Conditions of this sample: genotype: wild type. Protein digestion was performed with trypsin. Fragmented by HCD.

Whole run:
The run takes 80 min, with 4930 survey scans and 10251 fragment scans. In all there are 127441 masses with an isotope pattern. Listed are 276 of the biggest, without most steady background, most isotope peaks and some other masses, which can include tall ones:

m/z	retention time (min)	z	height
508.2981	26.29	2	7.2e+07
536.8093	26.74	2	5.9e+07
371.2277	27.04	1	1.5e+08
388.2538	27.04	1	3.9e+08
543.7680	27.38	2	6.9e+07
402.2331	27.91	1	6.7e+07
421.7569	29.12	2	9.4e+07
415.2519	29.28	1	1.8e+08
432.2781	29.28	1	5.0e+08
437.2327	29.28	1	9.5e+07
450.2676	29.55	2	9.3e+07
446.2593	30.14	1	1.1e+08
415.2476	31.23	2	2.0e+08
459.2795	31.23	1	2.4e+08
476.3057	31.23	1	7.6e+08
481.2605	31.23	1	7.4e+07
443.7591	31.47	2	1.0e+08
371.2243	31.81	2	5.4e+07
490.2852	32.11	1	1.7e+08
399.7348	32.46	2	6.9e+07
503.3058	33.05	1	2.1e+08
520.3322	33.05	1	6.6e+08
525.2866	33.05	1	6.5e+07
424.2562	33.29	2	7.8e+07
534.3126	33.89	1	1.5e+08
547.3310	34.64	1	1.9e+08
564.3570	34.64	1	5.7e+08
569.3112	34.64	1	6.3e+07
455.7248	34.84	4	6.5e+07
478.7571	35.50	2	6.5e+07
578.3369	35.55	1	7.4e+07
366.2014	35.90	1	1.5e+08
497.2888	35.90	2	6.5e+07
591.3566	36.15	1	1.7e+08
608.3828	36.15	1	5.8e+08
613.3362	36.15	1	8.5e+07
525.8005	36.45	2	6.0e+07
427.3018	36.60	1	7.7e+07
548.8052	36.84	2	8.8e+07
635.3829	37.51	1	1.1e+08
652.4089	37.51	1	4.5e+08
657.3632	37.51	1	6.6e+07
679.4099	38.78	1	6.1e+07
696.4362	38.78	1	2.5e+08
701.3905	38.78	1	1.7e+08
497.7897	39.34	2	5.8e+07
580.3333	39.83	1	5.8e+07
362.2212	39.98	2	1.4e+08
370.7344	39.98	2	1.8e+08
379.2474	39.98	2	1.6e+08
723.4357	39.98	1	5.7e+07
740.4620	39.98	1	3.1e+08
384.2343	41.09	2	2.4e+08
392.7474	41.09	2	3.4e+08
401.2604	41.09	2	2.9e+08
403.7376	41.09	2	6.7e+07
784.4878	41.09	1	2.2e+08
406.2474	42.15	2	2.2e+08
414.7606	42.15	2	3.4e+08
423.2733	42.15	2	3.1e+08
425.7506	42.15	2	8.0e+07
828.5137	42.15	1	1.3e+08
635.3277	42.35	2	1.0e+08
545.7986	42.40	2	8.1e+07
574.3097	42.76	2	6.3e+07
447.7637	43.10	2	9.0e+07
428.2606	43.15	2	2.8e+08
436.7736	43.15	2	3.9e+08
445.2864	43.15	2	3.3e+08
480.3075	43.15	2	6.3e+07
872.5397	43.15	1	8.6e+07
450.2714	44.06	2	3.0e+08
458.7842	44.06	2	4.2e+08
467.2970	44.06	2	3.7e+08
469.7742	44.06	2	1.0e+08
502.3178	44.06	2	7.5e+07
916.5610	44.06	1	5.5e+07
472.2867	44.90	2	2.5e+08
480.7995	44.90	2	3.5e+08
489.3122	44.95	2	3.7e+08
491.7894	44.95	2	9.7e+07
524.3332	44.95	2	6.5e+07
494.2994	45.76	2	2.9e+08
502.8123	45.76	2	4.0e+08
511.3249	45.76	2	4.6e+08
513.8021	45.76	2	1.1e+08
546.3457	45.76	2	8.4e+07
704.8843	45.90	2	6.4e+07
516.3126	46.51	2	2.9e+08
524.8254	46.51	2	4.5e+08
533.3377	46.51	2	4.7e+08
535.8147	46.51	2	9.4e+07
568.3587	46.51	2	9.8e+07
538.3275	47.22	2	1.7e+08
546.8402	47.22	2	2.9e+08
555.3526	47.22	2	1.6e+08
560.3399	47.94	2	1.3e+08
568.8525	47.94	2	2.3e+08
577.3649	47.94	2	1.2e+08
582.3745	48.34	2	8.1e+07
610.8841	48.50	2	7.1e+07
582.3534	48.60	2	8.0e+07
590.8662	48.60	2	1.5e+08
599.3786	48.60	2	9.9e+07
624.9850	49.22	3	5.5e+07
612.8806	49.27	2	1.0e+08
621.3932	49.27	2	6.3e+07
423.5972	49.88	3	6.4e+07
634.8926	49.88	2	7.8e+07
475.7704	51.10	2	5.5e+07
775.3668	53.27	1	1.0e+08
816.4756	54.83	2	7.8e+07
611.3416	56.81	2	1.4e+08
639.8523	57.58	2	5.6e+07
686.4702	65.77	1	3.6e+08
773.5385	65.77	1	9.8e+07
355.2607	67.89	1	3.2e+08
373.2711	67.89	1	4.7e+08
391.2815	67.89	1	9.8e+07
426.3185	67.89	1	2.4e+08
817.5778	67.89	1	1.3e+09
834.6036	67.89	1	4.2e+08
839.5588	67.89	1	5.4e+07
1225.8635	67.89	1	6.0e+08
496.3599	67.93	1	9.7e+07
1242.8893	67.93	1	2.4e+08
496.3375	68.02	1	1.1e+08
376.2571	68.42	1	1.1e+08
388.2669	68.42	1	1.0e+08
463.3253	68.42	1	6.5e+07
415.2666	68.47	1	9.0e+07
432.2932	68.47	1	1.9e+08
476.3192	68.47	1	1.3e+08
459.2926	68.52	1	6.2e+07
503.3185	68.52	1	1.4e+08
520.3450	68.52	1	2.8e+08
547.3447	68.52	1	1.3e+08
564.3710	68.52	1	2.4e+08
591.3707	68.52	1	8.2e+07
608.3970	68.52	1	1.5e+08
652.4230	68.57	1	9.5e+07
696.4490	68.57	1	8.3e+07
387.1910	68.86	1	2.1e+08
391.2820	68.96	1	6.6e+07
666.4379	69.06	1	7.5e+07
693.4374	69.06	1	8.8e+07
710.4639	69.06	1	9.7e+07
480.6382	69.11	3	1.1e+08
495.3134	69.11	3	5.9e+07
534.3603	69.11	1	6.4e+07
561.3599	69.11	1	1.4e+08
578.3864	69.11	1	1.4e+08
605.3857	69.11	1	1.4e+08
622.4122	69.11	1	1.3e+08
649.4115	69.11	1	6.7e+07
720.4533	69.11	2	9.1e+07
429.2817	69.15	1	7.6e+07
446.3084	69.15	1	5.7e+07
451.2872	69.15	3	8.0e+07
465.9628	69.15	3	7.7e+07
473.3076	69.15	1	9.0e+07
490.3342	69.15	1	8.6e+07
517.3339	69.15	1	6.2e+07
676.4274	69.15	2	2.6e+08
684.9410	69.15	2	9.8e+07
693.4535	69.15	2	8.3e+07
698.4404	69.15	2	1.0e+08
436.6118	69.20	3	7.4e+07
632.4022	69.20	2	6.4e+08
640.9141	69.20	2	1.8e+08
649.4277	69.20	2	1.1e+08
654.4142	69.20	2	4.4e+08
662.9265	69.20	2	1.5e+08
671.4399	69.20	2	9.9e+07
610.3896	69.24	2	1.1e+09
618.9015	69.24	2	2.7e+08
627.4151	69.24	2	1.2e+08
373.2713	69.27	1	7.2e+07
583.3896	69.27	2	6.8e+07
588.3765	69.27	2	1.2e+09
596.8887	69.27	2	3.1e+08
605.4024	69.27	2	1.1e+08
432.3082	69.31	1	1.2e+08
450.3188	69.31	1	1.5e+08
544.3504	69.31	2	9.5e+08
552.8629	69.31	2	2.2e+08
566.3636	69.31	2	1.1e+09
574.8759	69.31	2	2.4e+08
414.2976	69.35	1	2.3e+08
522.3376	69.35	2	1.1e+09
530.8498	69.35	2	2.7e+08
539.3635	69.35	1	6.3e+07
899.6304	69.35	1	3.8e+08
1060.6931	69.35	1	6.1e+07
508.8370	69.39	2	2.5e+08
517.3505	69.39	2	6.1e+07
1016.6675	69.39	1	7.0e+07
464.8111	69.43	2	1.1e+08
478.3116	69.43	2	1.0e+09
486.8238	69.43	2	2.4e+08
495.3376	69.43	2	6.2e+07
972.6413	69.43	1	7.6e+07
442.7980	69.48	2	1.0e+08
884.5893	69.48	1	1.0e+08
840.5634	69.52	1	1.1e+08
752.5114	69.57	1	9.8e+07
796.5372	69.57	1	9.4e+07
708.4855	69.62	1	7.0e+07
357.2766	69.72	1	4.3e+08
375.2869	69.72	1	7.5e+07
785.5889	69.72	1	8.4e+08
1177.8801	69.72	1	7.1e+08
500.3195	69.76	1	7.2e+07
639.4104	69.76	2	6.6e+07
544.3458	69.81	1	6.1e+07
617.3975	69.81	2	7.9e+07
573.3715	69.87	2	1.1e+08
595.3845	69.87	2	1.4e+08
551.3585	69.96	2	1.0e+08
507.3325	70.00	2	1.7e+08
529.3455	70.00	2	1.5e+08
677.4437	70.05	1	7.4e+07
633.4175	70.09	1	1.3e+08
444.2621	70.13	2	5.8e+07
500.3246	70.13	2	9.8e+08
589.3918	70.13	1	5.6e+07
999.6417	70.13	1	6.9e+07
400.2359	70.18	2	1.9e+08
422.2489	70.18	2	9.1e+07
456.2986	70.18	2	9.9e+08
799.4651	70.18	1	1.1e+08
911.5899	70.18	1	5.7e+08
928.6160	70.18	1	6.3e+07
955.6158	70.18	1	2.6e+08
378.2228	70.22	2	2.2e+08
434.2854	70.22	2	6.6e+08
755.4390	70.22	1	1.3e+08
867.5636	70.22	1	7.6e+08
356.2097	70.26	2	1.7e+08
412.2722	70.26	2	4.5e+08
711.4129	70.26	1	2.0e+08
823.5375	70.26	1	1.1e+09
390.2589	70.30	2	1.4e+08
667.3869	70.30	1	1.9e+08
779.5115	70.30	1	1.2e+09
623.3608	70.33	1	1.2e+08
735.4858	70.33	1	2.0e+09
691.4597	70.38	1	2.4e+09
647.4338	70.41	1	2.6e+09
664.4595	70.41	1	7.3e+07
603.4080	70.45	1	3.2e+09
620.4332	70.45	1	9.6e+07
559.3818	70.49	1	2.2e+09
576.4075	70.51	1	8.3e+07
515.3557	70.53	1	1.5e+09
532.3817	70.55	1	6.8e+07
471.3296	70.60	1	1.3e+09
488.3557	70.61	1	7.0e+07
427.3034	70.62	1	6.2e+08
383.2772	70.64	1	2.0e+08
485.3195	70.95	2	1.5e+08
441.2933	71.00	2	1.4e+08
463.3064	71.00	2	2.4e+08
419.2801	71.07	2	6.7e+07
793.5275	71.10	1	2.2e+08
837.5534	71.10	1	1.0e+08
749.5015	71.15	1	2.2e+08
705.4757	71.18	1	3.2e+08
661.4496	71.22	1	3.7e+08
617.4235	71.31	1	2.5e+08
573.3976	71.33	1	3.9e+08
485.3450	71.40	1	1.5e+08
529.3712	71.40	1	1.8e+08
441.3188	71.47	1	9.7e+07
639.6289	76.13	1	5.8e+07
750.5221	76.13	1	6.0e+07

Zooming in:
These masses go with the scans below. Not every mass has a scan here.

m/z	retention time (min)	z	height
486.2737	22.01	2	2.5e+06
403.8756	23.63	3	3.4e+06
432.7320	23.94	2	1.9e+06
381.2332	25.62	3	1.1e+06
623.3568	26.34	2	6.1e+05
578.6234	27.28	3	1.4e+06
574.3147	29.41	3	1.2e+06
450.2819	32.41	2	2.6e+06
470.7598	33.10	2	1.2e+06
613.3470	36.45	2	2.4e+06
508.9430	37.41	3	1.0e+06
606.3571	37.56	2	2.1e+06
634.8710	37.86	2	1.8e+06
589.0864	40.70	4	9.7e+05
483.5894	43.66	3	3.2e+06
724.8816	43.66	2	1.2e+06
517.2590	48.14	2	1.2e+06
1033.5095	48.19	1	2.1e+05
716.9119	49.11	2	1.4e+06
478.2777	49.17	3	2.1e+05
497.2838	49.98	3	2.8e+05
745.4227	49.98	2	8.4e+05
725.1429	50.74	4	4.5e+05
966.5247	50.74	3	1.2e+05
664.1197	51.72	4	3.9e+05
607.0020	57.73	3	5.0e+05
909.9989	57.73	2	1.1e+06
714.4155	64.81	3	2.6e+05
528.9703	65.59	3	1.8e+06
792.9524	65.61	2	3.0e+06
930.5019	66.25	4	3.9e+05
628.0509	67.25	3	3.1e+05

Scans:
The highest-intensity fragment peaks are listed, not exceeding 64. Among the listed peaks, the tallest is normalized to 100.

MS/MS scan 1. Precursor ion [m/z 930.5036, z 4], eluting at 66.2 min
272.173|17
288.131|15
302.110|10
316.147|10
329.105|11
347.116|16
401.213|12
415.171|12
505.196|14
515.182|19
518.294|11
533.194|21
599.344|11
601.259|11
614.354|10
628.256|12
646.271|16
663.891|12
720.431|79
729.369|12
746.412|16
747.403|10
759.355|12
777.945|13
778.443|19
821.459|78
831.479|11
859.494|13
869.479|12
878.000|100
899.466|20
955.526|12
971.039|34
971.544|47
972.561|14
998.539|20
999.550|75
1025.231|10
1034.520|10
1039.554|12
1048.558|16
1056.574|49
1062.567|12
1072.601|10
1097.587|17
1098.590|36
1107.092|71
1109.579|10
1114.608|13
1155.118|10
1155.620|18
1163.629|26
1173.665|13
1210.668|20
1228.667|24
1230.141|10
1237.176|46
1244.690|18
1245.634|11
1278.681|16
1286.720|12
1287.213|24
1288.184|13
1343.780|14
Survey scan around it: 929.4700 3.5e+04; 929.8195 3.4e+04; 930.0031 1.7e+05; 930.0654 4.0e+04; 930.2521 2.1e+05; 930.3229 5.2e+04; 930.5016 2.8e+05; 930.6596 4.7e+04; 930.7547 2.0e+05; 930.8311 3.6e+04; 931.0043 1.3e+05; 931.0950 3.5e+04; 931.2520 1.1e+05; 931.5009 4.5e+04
Peaks accounted for:
1114.61	y10
614.35	y11^2
663.89	y12^2
720.43	y13^2
777.95	y14^2
821.46	y15^2
878.00	y16^2
971.04	y17^2
999.55	y18^2
1056.57	y19^2
1107.09	y20^2
1163.63	y21^2
1237.18	y22^2
1286.72	y23^2
347.12	b4
533.19	b5
646.27	b6
759.36	b7
1245.63	b23^2
899.47	y8-17
998.54	y9-17
1097.59	y10-17
1210.67	y11-17
869.48	y16-17^2
1098.59	y20-17^2
1155.12	y21-17^2
1228.67	y22-17^2
329.11	b4-18
515.18	b5-18
505.20	a5
302.11	internal-DW
316.15	internal-LSD
778.44	y14^2+i
971.54	y17^2+i
1155.62	y21-17^2+i
1287.21	y23^2+i
Best candidate: SGSDWILNGSKVFITNGWLSDLVIVVAVTNREAR picked at isotope +2
Estimated confidence: 95%

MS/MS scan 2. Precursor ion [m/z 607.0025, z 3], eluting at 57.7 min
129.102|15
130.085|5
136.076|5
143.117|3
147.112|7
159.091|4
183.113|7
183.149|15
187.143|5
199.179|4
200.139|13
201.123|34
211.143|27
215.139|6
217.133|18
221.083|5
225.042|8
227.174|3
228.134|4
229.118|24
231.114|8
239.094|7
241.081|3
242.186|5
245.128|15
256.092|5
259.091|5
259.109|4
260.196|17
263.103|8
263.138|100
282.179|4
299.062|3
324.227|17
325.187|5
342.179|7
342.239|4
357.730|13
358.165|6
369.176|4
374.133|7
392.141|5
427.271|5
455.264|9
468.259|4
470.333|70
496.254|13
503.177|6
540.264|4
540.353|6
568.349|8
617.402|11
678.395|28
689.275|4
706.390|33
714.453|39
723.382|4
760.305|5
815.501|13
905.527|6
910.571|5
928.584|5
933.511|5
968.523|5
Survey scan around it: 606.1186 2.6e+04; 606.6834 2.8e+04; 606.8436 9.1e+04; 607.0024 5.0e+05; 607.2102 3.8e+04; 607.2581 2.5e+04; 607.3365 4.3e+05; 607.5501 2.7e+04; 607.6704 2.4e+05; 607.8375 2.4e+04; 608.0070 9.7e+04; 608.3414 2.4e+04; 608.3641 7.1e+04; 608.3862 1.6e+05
Peaks accounted for:
147.11	y1
260.20	y2
187.14	y3^2
470.33	y4
617.40	y5
714.45	y6
357.73	y6^2
815.50	y7
928.58	y8
229.12	b2
129.10	y1-18
130.09	y1-17
242.19	y2-18
910.57	y8-18
201.12	a2
324.23	internal-PLL
342.18	internal-PFP
374.13	internal-EFD-18
392.14	internal-EFD
455.26	internal-PFPL
568.35	internal-PFPLL
Best candidate: VEEFDASLLTPFPLLK
Estimated confidence: 99%

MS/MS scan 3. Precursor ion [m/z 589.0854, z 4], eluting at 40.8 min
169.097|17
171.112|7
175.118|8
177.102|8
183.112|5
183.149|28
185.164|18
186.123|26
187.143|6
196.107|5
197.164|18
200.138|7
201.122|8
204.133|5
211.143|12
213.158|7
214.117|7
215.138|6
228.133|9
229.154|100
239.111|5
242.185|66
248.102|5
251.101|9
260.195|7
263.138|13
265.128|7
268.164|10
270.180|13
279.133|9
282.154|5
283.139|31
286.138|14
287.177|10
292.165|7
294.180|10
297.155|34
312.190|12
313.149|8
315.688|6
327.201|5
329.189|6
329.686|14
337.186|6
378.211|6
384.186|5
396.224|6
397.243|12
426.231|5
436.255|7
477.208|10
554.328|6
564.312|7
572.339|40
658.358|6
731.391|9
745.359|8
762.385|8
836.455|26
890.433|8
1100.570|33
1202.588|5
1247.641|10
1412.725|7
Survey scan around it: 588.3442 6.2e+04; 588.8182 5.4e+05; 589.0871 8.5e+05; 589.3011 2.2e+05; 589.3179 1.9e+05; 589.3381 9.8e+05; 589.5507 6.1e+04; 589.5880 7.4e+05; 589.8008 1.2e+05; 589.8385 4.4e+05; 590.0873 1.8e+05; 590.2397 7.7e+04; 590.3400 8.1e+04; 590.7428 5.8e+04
Peaks accounted for:
260.20	y2
572.34	y5
1100.57	y9
1247.64	y10
731.39	y12^2
836.46	y14^2
171.11	b1
270.18	b2
554.33	b5
242.19	a2
294.18	internal-PIT-18
312.19	internal-PIT
313.15	internal-PTN
327.20	internal-VIN
426.23	internal-PTNI
Best candidate: (cam)-LVINGKPITIFQERDPTNIK
Estimated confidence: 40%
Not ruled out: something else, 60%

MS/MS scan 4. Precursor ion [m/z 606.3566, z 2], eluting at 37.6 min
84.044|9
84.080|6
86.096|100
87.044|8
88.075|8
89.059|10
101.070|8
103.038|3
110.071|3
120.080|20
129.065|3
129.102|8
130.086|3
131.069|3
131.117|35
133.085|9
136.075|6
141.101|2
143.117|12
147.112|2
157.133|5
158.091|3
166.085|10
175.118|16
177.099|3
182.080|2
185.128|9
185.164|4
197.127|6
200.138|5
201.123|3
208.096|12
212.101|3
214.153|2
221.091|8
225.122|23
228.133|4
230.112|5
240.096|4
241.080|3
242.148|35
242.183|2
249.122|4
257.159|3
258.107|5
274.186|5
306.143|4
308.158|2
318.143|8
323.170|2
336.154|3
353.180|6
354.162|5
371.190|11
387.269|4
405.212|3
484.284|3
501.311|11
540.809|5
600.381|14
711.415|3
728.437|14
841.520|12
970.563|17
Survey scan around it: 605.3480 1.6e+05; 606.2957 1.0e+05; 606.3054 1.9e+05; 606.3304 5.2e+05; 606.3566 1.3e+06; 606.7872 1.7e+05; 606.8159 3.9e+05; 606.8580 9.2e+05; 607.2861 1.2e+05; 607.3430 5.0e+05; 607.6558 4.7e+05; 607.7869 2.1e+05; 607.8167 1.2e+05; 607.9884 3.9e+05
Peaks accounted for:
175.12	y1
274.19	y2
387.27	y3
501.31	y4
600.38	y5
728.44	y6
841.52	y7
970.56	y8
242.15	b2
371.19	b3
158.09	y1-17
257.16	y2-17
484.28	y4-17
711.42	y6-17
540.81	y9-18^2
225.12	b2-17
353.18	b3-18
354.16	b3-17
214.15	a2
200.14	internal-QV-28
228.13	internal-QV
230.11	internal-QE-28
240.10	internal-QE-18
258.11	internal-QE
84.04	imm. E-18
86.10	imm. L/I
101.07	imm. Q
Best candidate: LQELQVNLVR
Estimated confidence: 99%

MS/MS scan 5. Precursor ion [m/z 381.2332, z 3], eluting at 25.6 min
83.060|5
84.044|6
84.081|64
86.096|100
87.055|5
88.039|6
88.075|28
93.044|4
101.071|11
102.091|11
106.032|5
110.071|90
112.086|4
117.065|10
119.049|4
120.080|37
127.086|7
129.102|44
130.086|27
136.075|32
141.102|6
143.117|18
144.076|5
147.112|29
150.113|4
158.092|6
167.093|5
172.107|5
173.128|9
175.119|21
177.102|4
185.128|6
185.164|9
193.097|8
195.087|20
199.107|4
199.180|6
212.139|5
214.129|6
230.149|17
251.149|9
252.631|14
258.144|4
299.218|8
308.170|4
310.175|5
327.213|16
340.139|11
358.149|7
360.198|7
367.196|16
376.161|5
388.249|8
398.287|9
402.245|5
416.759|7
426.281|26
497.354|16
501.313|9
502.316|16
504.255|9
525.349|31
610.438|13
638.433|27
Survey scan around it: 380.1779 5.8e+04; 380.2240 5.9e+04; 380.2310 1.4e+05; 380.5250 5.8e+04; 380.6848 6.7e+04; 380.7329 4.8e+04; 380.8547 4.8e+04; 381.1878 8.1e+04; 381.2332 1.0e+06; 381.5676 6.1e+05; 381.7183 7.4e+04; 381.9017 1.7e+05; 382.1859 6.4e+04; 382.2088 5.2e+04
Peaks accounted for:
147.11	y1
310.18	y2
367.20	y3
504.26	y4
252.63	y4^2
214.13	b1
327.21	b2
426.28	b3
525.35	b4
638.43	b5
388.25	b6^2
416.76	b7^2
129.10	y1-18
130.09	y1-17
299.22	a2
398.29	a3
497.35	a4
610.44	a5
167.09	internal-HG-28
195.09	internal-HG
251.15	internal-LH
308.17	internal-LHG
358.15	internal-HGY
84.08	imm. K-17
86.10	imm. L/I
110.07	imm. H
112.09	imm. R-17
136.08	imm. Y
Best candidate: (cam)-RIVVLHGYK
Estimated confidence: 70%
Not ruled out: something else, 30%

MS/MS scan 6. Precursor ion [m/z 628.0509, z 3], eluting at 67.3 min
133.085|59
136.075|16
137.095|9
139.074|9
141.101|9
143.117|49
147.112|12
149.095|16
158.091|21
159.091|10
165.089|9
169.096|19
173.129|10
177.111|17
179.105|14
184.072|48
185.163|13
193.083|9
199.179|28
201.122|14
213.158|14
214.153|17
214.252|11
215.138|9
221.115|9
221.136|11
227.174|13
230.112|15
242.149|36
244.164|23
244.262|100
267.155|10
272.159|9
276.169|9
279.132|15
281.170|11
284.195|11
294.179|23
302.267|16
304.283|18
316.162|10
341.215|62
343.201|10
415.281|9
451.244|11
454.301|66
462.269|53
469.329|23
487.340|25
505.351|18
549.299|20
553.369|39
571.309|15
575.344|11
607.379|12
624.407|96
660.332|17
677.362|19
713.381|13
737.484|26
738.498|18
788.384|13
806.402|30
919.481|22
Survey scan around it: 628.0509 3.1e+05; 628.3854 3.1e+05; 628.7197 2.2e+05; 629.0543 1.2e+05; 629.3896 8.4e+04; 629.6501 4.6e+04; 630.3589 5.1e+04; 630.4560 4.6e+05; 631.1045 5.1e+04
Peaks accounted for:
147.11	y1
294.18	y2
462.27	y4
549.30	y5
677.36	y6
806.40	y7
919.48	y8
242.15	b2
341.22	b3
454.30	b4
553.37	b5
624.41	b6
737.48	b7
276.17	y2-18
660.33	y6-17
788.38	y7-18
451.24	y8-18^2
143.12	a1
214.15	a2
141.10	internal-PA-28
169.10	internal-PA
185.16	internal-VL-28
199.18	internal-LI-28
213.16	internal-VL
227.17	internal-LI
284.20	internal-AVL
316.16	internal-PAF
Best candidate: (cam)-LAVLVALIILEQSPAFK
Estimated confidence: 75%
Not ruled out: something else, 25%

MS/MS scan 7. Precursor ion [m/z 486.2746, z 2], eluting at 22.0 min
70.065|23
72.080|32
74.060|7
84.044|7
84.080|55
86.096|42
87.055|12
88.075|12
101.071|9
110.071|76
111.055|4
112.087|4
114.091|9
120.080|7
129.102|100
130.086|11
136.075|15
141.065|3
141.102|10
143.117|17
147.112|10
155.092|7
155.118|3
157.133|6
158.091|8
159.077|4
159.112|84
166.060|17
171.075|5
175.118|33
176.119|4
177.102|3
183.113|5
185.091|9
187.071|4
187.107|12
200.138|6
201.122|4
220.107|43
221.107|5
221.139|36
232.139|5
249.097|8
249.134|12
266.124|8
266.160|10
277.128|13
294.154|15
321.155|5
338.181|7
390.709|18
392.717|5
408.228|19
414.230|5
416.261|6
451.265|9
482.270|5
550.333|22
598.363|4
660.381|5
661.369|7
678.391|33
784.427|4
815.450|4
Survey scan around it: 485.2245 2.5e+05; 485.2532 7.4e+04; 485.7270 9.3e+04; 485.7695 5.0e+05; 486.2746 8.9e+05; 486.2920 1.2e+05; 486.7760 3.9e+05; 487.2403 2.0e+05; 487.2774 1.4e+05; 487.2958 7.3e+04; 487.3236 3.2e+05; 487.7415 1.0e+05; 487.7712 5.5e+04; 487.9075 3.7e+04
Peaks accounted for:
175.12	y1
338.18	y2
451.27	y3
550.33	y4
678.39	y5
815.45	y6
408.23	y6^2
294.15	b2
158.09	y1-17
321.16	y2-17
661.37	y5-17
129.10	a1
266.16	a2
266.12	internal-HQ
72.08	imm. V
84.04	imm. Q-17
86.10	imm. L/I
101.07	imm. Q
110.07	imm. H
112.09	imm. R-17
136.08	imm. Y
176.12	y1+i
Best candidate: (cam)-VHQVLYR
Estimated confidence: 80%
Not ruled out: something else, 20%

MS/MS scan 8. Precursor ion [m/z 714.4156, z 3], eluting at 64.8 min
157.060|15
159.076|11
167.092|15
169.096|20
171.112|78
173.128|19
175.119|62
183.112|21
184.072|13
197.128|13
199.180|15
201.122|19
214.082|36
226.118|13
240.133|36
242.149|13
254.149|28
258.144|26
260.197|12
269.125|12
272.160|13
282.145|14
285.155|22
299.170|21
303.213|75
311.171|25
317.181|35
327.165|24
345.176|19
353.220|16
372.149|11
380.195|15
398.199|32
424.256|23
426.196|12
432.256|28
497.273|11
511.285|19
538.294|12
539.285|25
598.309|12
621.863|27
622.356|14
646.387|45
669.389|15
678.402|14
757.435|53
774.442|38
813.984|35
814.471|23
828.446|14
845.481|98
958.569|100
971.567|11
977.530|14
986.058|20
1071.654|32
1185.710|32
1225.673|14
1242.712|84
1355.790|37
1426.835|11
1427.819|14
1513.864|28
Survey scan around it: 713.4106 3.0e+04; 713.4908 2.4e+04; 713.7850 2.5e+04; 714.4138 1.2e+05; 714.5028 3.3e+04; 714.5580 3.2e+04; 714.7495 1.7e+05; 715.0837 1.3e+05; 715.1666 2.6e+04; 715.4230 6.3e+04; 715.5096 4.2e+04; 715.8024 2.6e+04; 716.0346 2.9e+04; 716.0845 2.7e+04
Peaks accounted for:
175.12	y1
303.21	y2
432.26	y3
646.39	y5
774.44	y6
845.48	y7
958.57	y8
1071.65	y9
1242.71	y11
621.86	y11^2
1355.79	y12
678.40	y12^2
1426.84	y13
1513.86	y14
757.44	y14^2
813.98	y15^2
986.06	y19^2
171.11	b2
258.14	b3
345.18	b4
828.45	y7-17
669.39	y12-18^2
240.13	b3-18
327.17	b4-18
497.27	b6-18
317.18	a4
159.08	internal-SA
173.13	internal-LS-28
183.11	internal-LS-18
201.12	internal-LS
242.15	internal-ALG
254.15	internal-LSA-18
272.16	internal-LSA
285.16	internal-LGN
Best candidate: AVSSGILSALGNLLAQTIEKR
Estimated confidence: 99%

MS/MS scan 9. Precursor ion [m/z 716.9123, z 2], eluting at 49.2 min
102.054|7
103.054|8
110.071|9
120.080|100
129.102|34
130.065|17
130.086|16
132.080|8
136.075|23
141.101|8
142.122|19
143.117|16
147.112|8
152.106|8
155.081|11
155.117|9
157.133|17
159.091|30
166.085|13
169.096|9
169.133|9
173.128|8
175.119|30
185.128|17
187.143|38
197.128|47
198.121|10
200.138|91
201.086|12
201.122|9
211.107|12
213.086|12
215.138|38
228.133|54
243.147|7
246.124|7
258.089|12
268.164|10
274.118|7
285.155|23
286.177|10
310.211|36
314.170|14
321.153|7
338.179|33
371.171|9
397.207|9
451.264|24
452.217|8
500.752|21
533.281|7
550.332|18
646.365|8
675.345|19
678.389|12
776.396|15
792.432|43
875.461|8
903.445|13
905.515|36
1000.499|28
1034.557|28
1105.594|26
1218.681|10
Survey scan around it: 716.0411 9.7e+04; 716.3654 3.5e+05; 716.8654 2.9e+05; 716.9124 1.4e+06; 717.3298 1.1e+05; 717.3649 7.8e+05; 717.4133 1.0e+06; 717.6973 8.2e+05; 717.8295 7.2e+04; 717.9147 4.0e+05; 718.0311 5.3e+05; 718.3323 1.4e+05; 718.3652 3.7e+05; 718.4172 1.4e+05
Peaks accounted for:
175.12	y1
338.18	y2
451.26	y3
550.33	y4
678.39	y5
792.43	y6
905.52	y7
1034.56	y8
1105.59	y9
1218.68	y10
215.14	b2
321.15	y2-17
197.13	b2-18
310.21	b3-18
187.14	a2
314.17	internal-LAE
102.05	imm. E
136.08	imm. Y
Best candidate: LTLAELNQVLYR
Estimated confidence: 99%

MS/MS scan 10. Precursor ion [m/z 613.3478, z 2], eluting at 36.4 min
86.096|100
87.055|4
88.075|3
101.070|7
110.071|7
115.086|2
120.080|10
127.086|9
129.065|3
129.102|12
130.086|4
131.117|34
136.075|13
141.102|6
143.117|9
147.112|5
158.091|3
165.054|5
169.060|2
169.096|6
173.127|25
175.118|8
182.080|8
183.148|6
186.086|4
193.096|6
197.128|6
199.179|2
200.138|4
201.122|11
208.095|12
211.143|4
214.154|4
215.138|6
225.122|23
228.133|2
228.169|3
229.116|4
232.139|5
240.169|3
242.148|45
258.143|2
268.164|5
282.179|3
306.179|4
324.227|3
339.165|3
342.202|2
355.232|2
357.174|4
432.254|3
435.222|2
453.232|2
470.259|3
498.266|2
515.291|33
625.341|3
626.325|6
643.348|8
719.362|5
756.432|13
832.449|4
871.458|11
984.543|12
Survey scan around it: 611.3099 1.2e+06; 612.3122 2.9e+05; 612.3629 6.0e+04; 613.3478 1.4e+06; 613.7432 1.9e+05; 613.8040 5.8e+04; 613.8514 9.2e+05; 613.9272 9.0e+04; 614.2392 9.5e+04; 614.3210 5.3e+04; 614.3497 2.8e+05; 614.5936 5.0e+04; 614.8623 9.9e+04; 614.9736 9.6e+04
Peaks accounted for:
175.12	y1
232.14	y2
515.29	y5
643.35	y6
756.43	y7
871.46	y8
984.54	y9
242.15	b2
355.23	b3
470.26	b4
158.09	y1-17
498.27	y5-17
625.34	y6-18
626.33	y6-17
225.12	b2-17
453.23	b4-17
214.15	a2
201.12	internal-LD-28
229.12	internal-LD
342.20	internal-LDI
357.17	internal-QLD
86.10	imm. L/I
101.07	imm. Q
Best candidate: LQLDIQPSVGR
Estimated confidence: 99%

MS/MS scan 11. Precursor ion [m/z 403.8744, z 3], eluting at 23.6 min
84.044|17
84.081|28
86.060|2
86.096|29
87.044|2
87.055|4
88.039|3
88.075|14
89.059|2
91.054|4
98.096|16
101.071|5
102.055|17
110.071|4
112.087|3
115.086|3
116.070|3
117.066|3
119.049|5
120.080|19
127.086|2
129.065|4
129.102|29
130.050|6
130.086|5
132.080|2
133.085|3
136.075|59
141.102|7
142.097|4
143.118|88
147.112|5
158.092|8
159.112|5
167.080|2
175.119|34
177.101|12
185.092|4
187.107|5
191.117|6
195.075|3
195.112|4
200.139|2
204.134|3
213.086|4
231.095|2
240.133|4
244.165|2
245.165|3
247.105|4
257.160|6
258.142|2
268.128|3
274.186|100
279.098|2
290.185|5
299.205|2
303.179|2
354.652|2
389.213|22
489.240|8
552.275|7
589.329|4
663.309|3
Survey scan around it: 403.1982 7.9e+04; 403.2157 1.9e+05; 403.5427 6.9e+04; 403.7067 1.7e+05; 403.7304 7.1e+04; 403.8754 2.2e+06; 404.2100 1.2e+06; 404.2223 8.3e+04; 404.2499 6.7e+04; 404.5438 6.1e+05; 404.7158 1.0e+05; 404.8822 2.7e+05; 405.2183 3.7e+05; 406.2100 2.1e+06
Peaks accounted for:
175.12	y1
274.19	y2
389.21	y3
195.11	y3^2
552.28	y4
299.21	b2
158.09	y1-17
257.16	y2-17
268.13	y4-17^2
663.31	y5-18
141.10	b2-18^2
143.12	a1
213.09	internal-ET-18
231.10	internal-ET
240.13	internal-KE-18
258.14	internal-KE
279.10	internal-YD
84.04	imm. E-18
84.08	imm. K-17
86.10	imm. L/I
88.04	imm. D
102.06	imm. E
112.09	imm. R-17
136.08	imm. Y
Best candidate: (cam)-LKETEYDVR
Estimated confidence: 55%
Not ruled out: something else, 45%

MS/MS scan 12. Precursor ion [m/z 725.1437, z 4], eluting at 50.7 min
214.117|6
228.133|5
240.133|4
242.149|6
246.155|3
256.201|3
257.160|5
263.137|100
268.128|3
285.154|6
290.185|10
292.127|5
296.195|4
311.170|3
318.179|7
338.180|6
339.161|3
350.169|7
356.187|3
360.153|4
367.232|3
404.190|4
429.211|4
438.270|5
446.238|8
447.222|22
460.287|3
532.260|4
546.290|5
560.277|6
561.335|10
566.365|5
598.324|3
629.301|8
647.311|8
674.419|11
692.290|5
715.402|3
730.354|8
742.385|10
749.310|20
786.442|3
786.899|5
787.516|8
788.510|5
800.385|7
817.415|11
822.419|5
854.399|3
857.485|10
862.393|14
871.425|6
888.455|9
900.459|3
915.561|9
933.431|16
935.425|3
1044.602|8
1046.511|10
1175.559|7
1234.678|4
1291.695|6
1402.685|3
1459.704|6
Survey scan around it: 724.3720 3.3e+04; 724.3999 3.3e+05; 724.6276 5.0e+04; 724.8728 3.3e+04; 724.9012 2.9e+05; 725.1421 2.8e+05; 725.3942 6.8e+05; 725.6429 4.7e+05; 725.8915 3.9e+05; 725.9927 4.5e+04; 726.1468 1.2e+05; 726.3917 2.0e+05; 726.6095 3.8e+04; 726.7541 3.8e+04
Peaks accounted for:
338.18	y2
532.26	y3
692.29	y4
749.31	y5
862.39	y6
933.43	y7
1046.51	y8
1175.56	y9
1402.69	y12
1459.70	y13
730.35	y13^2
786.90	y14^2
822.42	y15^2
900.46	y17^2
292.13	b2
715.40	b6
786.44	b7
857.49	b8
598.32	b5-18
228.13	internal-GVA
242.15	internal-VAA
285.15	internal-QGV
296.20	internal-PVV
367.23	internal-PVVA
438.27	internal-PVVAA
Best candidate: YQKPVVAAIQGVALGGGLELALGC(cam)H(cam)YR
Estimated confidence: 90%

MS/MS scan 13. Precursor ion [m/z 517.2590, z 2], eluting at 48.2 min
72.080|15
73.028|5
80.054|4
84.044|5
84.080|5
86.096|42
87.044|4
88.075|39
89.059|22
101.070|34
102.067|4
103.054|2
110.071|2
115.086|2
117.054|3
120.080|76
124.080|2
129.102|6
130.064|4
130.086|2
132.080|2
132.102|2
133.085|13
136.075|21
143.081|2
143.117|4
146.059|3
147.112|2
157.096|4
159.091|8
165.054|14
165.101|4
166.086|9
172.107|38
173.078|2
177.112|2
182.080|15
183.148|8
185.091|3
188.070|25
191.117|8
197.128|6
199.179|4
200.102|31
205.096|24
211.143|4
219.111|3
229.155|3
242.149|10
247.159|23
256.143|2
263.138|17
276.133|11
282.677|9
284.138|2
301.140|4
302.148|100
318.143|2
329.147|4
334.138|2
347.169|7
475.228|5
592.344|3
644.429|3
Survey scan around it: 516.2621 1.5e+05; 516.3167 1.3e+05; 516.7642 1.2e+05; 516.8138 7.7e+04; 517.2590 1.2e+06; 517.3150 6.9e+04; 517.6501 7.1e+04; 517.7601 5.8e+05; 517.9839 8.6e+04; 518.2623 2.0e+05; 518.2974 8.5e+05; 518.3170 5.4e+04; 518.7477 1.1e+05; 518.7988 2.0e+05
Peaks accounted for:
205.10	y1
302.15	y2
200.10	b2
347.17	b3
475.23	b4
284.14	y2-18
101.07	a1
172.11	a2
157.10	internal-SP-28
185.09	internal-SP
191.12	internal-AF-28
219.11	internal-AF
242.15	internal-QI
276.13	internal-FQ
84.04	imm. Q-17
86.10	imm. L/I
120.08	imm. F
159.09	imm. W
Best candidate: QAFQIGSPW
Estimated confidence: 85%
Not ruled out: AQFQIGSPW, 5%
These differ by one swap of neighbours.

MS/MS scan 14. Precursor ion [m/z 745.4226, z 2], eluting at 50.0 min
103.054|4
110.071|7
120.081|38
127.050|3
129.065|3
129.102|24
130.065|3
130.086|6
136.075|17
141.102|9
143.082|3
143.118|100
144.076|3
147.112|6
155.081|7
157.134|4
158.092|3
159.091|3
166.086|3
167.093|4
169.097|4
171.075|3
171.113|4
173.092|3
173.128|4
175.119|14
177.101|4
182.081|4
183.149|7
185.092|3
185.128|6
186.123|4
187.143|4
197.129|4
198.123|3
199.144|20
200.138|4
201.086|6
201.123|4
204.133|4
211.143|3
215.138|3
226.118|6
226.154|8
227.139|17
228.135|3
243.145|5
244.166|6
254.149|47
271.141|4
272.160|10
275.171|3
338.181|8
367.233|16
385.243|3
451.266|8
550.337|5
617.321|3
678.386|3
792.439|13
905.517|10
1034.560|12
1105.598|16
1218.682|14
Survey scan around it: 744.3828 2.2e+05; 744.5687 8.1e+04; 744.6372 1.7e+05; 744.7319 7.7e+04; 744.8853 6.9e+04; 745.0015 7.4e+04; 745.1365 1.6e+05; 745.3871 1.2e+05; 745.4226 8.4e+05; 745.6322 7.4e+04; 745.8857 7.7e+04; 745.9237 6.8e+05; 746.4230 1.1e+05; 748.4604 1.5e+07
Relative to scan 9, this peptide measures about 57.02 Da heavier. Shared peaks include that scan's y3, y4, y5, y6, y7, y8, y9 and y10. Shifted by that mass: scan 9's b2 to 272.16.
Peaks accounted for:
175.12	y1
338.18	y2
451.27	y3
550.34	y4
678.39	y5
792.44	y6
905.52	y7
1034.56	y8
1105.60	y9
1218.68	y10
171.11	b1
272.16	b2
385.24	b3
158.09	y1-17
254.15	b2-18
367.23	b3-18
143.12	a1
244.17	a2
157.13	internal-LA-28
173.09	internal-AE-28
185.13	internal-LA
187.14	internal-TL-28
197.13	internal-TL-18
200.14	internal-LN-28
201.09	internal-AE
215.14	internal-TL
228.14	internal-LN
136.08	imm. Y
Best candidate: (cam)-LTLAELNQVLYR
Estimated confidence: 90%

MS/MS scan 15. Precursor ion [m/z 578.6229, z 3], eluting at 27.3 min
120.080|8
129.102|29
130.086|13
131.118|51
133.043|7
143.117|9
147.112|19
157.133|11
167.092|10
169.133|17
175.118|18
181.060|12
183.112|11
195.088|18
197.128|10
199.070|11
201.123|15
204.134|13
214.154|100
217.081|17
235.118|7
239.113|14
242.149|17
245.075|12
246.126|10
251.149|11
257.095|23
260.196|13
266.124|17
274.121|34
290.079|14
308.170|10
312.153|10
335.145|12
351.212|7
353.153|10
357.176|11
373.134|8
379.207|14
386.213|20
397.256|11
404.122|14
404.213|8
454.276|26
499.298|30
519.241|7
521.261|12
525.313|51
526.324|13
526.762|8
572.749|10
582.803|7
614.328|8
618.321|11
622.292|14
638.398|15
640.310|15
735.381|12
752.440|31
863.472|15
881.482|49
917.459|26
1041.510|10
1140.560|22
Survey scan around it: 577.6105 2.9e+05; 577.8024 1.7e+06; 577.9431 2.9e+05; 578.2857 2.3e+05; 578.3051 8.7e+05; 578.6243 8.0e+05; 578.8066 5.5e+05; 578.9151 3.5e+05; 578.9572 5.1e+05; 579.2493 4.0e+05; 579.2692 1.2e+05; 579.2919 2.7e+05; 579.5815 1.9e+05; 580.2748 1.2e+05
Peaks accounted for:
175.12	y1
386.21	y3
499.30	y4
614.33	y5
1140.56	y10
242.15	b2
214.15	a2
Best candidate: (cam)-ALSQHPTVNDDLPNR
Estimated confidence: 40%
Not ruled out: something else, 60%

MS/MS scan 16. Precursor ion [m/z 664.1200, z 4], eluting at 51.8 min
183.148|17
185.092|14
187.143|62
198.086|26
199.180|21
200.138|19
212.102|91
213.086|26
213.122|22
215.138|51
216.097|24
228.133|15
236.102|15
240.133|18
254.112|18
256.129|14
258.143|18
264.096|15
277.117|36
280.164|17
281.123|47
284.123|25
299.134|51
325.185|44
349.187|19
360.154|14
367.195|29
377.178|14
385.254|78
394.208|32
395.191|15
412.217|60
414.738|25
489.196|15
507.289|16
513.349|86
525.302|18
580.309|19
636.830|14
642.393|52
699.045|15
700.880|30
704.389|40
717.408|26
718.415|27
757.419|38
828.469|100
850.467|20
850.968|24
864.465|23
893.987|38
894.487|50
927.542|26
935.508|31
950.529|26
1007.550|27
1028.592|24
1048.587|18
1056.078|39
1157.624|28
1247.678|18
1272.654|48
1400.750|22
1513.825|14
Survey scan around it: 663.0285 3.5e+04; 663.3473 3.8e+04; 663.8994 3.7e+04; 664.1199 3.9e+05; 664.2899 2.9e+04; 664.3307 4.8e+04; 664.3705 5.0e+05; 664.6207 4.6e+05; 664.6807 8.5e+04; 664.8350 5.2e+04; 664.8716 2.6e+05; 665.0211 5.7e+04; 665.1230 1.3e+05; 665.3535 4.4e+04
Peaks accounted for:
385.25	y3
513.35	y4
642.39	y5
828.47	y6
414.74	y6^2
927.54	y7
1028.59	y8
1157.62	y9
1272.65	y10
636.83	y10^2
1400.75	y11
700.88	y11^2
1513.83	y12
757.42	y12^2
850.47	y14^2
893.99	y15^2
950.53	y16^2
1007.55	y17^2
1056.08	y18^2
704.39	y18^3
216.10	b2
198.09	b2-18
299.13	b3-18
412.22	b4-18
525.30	b5-18
187.14	internal-TL-28
200.14	internal-NL-28
212.10	internal-PN
215.14	internal-TL
228.13	internal-NL
240.13	internal-EK-18
258.14	internal-EK
325.19	internal-IPN
850.97	y14^2+i
894.49	y15^2+i
Best candidate: (cam)-GTTLIPNLSSVLKDETVWEKPLR
Estimated confidence: 30%
Not ruled out: something else, 70%

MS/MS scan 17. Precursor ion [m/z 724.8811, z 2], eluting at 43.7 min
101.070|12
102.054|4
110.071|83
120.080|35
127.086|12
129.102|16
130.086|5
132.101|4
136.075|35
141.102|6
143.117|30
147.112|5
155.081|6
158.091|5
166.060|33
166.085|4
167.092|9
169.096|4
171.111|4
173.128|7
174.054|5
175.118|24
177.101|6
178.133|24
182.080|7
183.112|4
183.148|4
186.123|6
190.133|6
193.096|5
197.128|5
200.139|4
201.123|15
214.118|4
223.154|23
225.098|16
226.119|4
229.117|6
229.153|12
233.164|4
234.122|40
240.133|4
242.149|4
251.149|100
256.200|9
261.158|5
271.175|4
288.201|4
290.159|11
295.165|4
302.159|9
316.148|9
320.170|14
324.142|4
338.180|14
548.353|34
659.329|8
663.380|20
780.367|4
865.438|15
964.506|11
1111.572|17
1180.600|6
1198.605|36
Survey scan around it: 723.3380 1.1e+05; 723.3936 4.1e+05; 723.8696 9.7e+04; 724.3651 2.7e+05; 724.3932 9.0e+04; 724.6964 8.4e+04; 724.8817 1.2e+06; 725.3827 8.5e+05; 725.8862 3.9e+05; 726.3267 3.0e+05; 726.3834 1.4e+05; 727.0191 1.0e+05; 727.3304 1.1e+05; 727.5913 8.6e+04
Peaks accounted for:
175.12	y1
288.20	y2
548.35	y4
663.38	y5
865.44	y7
964.51	y8
1111.57	y9
1198.61	y10
251.15	b2
338.18	b3
158.09	y1-17
271.18	y2-17
1180.60	y10-18
659.33	y11-18^2
320.17	b3-18
223.15	a2
201.12	internal-DI-28
225.10	internal-HS
229.12	internal-DI
233.16	internal-IF-28
261.16	internal-IF
110.07	imm. H
120.08	imm. F
Best candidate: LHSFVSDDIFLR
Estimated confidence: 99%

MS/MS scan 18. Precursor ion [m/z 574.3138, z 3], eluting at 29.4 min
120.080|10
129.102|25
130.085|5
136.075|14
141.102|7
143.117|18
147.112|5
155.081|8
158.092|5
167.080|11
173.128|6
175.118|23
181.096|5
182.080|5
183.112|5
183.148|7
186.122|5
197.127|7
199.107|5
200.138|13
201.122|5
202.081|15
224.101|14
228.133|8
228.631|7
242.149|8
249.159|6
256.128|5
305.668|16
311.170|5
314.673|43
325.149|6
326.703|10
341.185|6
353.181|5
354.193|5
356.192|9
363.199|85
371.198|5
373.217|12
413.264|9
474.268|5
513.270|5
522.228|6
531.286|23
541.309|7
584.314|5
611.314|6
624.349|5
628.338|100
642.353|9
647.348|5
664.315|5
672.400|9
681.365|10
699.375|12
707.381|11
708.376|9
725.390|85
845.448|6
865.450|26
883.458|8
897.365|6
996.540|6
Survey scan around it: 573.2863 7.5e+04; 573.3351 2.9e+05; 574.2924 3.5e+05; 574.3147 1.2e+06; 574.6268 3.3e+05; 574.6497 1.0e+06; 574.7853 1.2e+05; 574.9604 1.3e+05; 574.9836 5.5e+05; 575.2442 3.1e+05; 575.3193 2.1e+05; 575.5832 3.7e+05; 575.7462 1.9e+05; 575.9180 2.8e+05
Peaks accounted for:
175.12	y1
373.22	y3
474.27	y4
531.29	y5
628.34	y6
314.67	y6^2
725.39	y7
363.20	y7^2
186.12	b1
371.20	b3
541.31	b5
642.35	b6
699.38	b7
883.46	b9
996.54	b10
158.09	y1-17
356.19	y3-17
228.63	y4-18^2
513.27	y5-18
611.31	y6-17
305.67	y6-18^2
707.38	y7-18
354.19	y7-18^2
681.37	b7-18
341.19	b7-18^2
865.45	b9-18
155.08	internal-GP
173.13	internal-SL-28
181.10	internal-TP-18
183.11	internal-SL-18
199.11	internal-TP
201.12	internal-SL
256.13	internal-TGP
353.18	internal-PPGT
Best candidate: (cam)-KGQGLTGPSLPPGTPTR
Estimated confidence: 30%
Not ruled out: something else, 70%

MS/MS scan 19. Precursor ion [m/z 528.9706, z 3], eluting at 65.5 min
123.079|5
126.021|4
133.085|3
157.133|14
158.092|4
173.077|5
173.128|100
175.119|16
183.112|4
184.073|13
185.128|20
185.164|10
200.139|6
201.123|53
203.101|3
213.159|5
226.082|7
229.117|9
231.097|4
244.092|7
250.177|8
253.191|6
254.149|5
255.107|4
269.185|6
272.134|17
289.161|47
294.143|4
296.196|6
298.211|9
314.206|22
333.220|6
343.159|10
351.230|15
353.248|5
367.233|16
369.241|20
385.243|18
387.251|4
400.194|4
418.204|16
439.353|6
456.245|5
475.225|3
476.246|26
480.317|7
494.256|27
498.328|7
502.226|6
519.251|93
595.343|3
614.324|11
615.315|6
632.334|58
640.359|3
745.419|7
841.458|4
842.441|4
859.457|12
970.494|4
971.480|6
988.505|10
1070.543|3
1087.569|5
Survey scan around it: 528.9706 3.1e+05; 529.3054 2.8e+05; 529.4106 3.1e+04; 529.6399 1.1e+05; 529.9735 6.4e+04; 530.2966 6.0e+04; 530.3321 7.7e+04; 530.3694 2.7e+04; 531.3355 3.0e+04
Peaks accounted for:
175.12	y1
289.16	y2
418.20	y3
519.25	y4
632.33	y5
745.42	y6
859.46	y7
988.51	y8
1087.57	y9
201.12	b2
314.21	b3
385.24	b4
498.33	b5
158.09	y1-17
272.13	y2-17
400.19	y3-18
502.23	y4-17
614.32	y5-18
615.32	y5-17
841.46	y7-18
842.44	y7-17
970.49	y8-18
971.48	y8-17
1070.54	y9-17
183.11	b2-18
296.20	b3-18
367.23	b4-18
480.32	b5-18
173.13	a2
157.13	internal-LA-28
185.13	internal-LA
185.16	internal-IV-28
203.10	internal-TE-28
213.16	internal-IV
226.08	internal-EN-18
229.12	internal-VE
231.10	internal-TE
244.09	internal-EN
298.21	internal-LLA
343.16	internal-VEN
456.25	internal-IVEN
Best candidate: SLLAIVENLLTENR
Estimated confidence: 99%

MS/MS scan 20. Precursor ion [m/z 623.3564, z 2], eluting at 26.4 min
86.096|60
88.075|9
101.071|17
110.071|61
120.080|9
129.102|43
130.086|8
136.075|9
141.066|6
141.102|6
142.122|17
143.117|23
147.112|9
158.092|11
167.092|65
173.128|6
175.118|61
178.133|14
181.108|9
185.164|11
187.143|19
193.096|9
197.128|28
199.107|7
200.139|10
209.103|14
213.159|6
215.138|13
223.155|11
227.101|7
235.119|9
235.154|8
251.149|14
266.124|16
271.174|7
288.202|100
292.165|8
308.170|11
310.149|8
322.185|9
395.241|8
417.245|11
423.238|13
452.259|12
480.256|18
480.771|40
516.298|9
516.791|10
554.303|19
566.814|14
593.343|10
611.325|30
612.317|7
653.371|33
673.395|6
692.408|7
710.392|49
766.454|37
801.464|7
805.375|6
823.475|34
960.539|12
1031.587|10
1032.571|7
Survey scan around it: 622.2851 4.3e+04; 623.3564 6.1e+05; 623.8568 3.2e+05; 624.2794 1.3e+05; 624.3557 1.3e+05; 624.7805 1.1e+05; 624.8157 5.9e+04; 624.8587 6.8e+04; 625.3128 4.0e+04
Peaks accounted for:
175.12	y1
288.20	y2
417.25	y3
554.30	y4
653.37	y5
766.45	y6
960.54	y7
480.77	y7^2
1031.59	y8
516.30	y8^2
566.81	y9^2
215.14	b2
480.26	b4
593.34	b5
692.41	b6
158.09	y1-17
271.17	y2-17
197.13	b2-18
187.14	a2
452.26	a4
185.16	internal-LV-28
213.16	internal-LV
266.12	internal-AH(cam)
308.17	internal-H(cam)L
86.10	imm. L/I
110.07	imm. H
Best candidate: ITAH(cam)LVHELR
Estimated confidence: 75%
Not ruled out: something else, 25%

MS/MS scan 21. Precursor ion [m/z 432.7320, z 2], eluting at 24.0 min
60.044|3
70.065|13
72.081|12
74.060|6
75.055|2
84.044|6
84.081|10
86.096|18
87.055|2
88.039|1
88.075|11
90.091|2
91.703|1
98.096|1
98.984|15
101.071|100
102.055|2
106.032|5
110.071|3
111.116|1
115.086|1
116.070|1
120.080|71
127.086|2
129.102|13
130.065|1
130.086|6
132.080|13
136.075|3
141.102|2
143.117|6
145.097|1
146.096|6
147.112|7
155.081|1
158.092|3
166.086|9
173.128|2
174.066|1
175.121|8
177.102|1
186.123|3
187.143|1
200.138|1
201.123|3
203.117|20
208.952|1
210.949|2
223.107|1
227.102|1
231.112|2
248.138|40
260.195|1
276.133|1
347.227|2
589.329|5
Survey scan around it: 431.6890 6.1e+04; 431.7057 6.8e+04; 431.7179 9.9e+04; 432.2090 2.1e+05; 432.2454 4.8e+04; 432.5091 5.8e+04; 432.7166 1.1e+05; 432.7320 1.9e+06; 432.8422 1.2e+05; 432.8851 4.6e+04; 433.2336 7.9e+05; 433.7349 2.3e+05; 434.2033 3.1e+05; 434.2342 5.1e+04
Peaks accounted for:
147.11	y1
260.20	y2
347.23	y3
589.33	y6
276.13	b2
129.10	y1-18
130.09	y1-17
101.07	a1
248.14	a2
173.13	internal-SL-28
201.12	internal-SL
60.04	imm. S
84.04	imm. Q-17
84.08	imm. K-17
86.10	imm. L/I
120.08	imm. F
Best candidate: (cam)-AFGGQSLK
Estimated confidence: 40%
Not ruled out: something else, 60%

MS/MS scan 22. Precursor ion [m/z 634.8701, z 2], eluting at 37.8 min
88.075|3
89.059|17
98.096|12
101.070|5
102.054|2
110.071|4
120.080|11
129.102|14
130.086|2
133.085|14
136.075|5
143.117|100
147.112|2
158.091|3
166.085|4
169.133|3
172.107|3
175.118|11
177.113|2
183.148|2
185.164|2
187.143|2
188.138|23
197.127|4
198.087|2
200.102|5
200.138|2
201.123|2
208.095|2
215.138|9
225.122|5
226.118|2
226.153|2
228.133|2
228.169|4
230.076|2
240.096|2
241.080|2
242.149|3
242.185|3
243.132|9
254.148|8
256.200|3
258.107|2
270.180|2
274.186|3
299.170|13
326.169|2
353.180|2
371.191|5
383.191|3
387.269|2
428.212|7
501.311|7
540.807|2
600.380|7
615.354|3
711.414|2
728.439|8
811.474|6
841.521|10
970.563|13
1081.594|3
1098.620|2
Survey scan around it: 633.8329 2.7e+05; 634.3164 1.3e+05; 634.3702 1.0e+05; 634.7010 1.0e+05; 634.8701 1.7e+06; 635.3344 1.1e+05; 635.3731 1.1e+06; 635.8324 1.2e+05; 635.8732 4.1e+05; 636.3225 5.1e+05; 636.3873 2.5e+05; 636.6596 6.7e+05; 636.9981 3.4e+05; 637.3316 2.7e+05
Compared with scan 4, this peptide measures about 57.03 Da heavier. Recurring here: that scan's y1, y2, y3, y4, y5, y6, y7 and y8. Shifted by that mass: scan 4's b2 to 299.17, b3 to 428.21.
Peaks accounted for:
175.12	y1
274.19	y2
387.27	y3
501.31	y4
600.38	y5
728.44	y6
841.52	y7
970.56	y8
1098.62	y9
299.17	b2
428.21	b3
158.09	y1-17
711.41	y6-17
1081.59	y9-17
540.81	y9-18^2
143.12	a1
200.14	internal-QV-28
215.14	internal-EL-28
225.12	internal-EL-18
228.13	internal-QV
240.10	internal-QE-18
242.15	internal-LQ
243.13	internal-EL
258.11	internal-QE
353.18	internal-QEL-18
371.19	internal-QEL
101.07	imm. Q
102.05	imm. E
Best candidate: (cam)-LQELQVNLVR
Estimated confidence: 90%

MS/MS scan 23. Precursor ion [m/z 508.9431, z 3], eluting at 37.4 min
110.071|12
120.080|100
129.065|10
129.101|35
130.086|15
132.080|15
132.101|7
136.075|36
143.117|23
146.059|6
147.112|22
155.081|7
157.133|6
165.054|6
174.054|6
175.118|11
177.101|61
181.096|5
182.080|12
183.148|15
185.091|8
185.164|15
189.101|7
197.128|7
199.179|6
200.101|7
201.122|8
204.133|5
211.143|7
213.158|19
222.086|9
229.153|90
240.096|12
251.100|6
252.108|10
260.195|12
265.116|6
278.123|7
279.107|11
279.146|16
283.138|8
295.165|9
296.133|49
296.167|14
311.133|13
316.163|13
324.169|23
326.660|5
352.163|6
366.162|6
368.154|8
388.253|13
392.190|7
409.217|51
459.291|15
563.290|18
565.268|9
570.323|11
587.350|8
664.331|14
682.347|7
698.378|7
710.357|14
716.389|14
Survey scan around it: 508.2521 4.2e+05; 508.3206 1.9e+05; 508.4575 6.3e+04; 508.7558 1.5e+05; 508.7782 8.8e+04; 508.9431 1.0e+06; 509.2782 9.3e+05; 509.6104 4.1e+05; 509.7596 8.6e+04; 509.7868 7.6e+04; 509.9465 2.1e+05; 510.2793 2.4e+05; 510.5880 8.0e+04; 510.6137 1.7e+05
Peaks accounted for:
147.11	y1
260.20	y2
388.25	y4
459.29	y5
587.35	y6
716.39	y7
296.13	b2
409.22	b3
563.29	b5
710.36	b6
129.10	y1-18
130.09	y1-17
570.32	y6-17
698.38	y7-18
278.12	b2-18
200.10	internal-AGA
110.07	imm. H
120.08	imm. F
Best candidate: (cam)-THLPGFVEQAGALK
Estimated confidence: 60%
Not ruled out: TH(cam)LPGFVEQAGALK, 15%; something else, 25%
Same sequence; the site is what is uncertain.

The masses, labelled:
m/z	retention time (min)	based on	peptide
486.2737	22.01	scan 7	(cam)-VHQVLYR (uncertain)
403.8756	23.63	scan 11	(cam)-LKETEYDVR (uncertain)
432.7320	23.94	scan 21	(cam)-AFGGQSLK (only a guess)
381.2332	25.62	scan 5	(cam)-RIVVLHGYK (uncertain)
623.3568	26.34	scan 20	ITAH(cam)LVHELR (uncertain)
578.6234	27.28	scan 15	(cam)-ALSQHPTVNDDLPNR (only a guess)
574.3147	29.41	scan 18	(cam)-KGQGLTGPSLPPGTPTR (only a guess)
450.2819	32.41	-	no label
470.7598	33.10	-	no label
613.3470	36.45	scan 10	LQLDIQPSVGR
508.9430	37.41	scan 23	(cam)-THLPGFVEQAGALK (uncertain)
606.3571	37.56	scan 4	LQELQVNLVR
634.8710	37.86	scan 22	(cam)-LQELQVNLVR
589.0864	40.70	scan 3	(cam)-LVINGKPITIFQERDPTNIK (only a guess)
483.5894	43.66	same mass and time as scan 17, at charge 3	LHSFVSDDIFLR
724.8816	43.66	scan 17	LHSFVSDDIFLR
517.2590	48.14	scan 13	QAFQIGSPW
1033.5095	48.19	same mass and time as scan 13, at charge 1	QAFQIGSPW
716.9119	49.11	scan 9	LTLAELNQVLYR
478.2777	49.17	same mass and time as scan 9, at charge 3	LTLAELNQVLYR
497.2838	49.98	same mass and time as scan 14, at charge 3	(cam)-LTLAELNQVLYR
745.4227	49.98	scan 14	(cam)-LTLAELNQVLYR
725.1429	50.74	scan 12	YQKPVVAAIQGVALGGGLELALGC(cam)H(cam)YR
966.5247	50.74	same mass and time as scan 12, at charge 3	YQKPVVAAIQGVALGGGLELALGC(cam)H(cam)YR
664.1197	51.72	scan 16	(cam)-GTTLIPNLSSVLKDETVWEKPLR (only a guess)
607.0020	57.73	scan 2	VEEFDASLLTPFPLLK
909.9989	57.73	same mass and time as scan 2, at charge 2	VEEFDASLLTPFPLLK
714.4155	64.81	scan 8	AVSSGILSALGNLLAQTIEKR
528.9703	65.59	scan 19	SLLAIVENLLTENR
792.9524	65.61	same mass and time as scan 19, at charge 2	SLLAIVENLLTENR
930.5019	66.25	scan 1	SGSDWILNGSKVFITNGWLSDLVIVVAVTNREAR picked at isotope +2
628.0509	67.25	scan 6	(cam)-LAVLVALIILEQSPAFK (uncertain)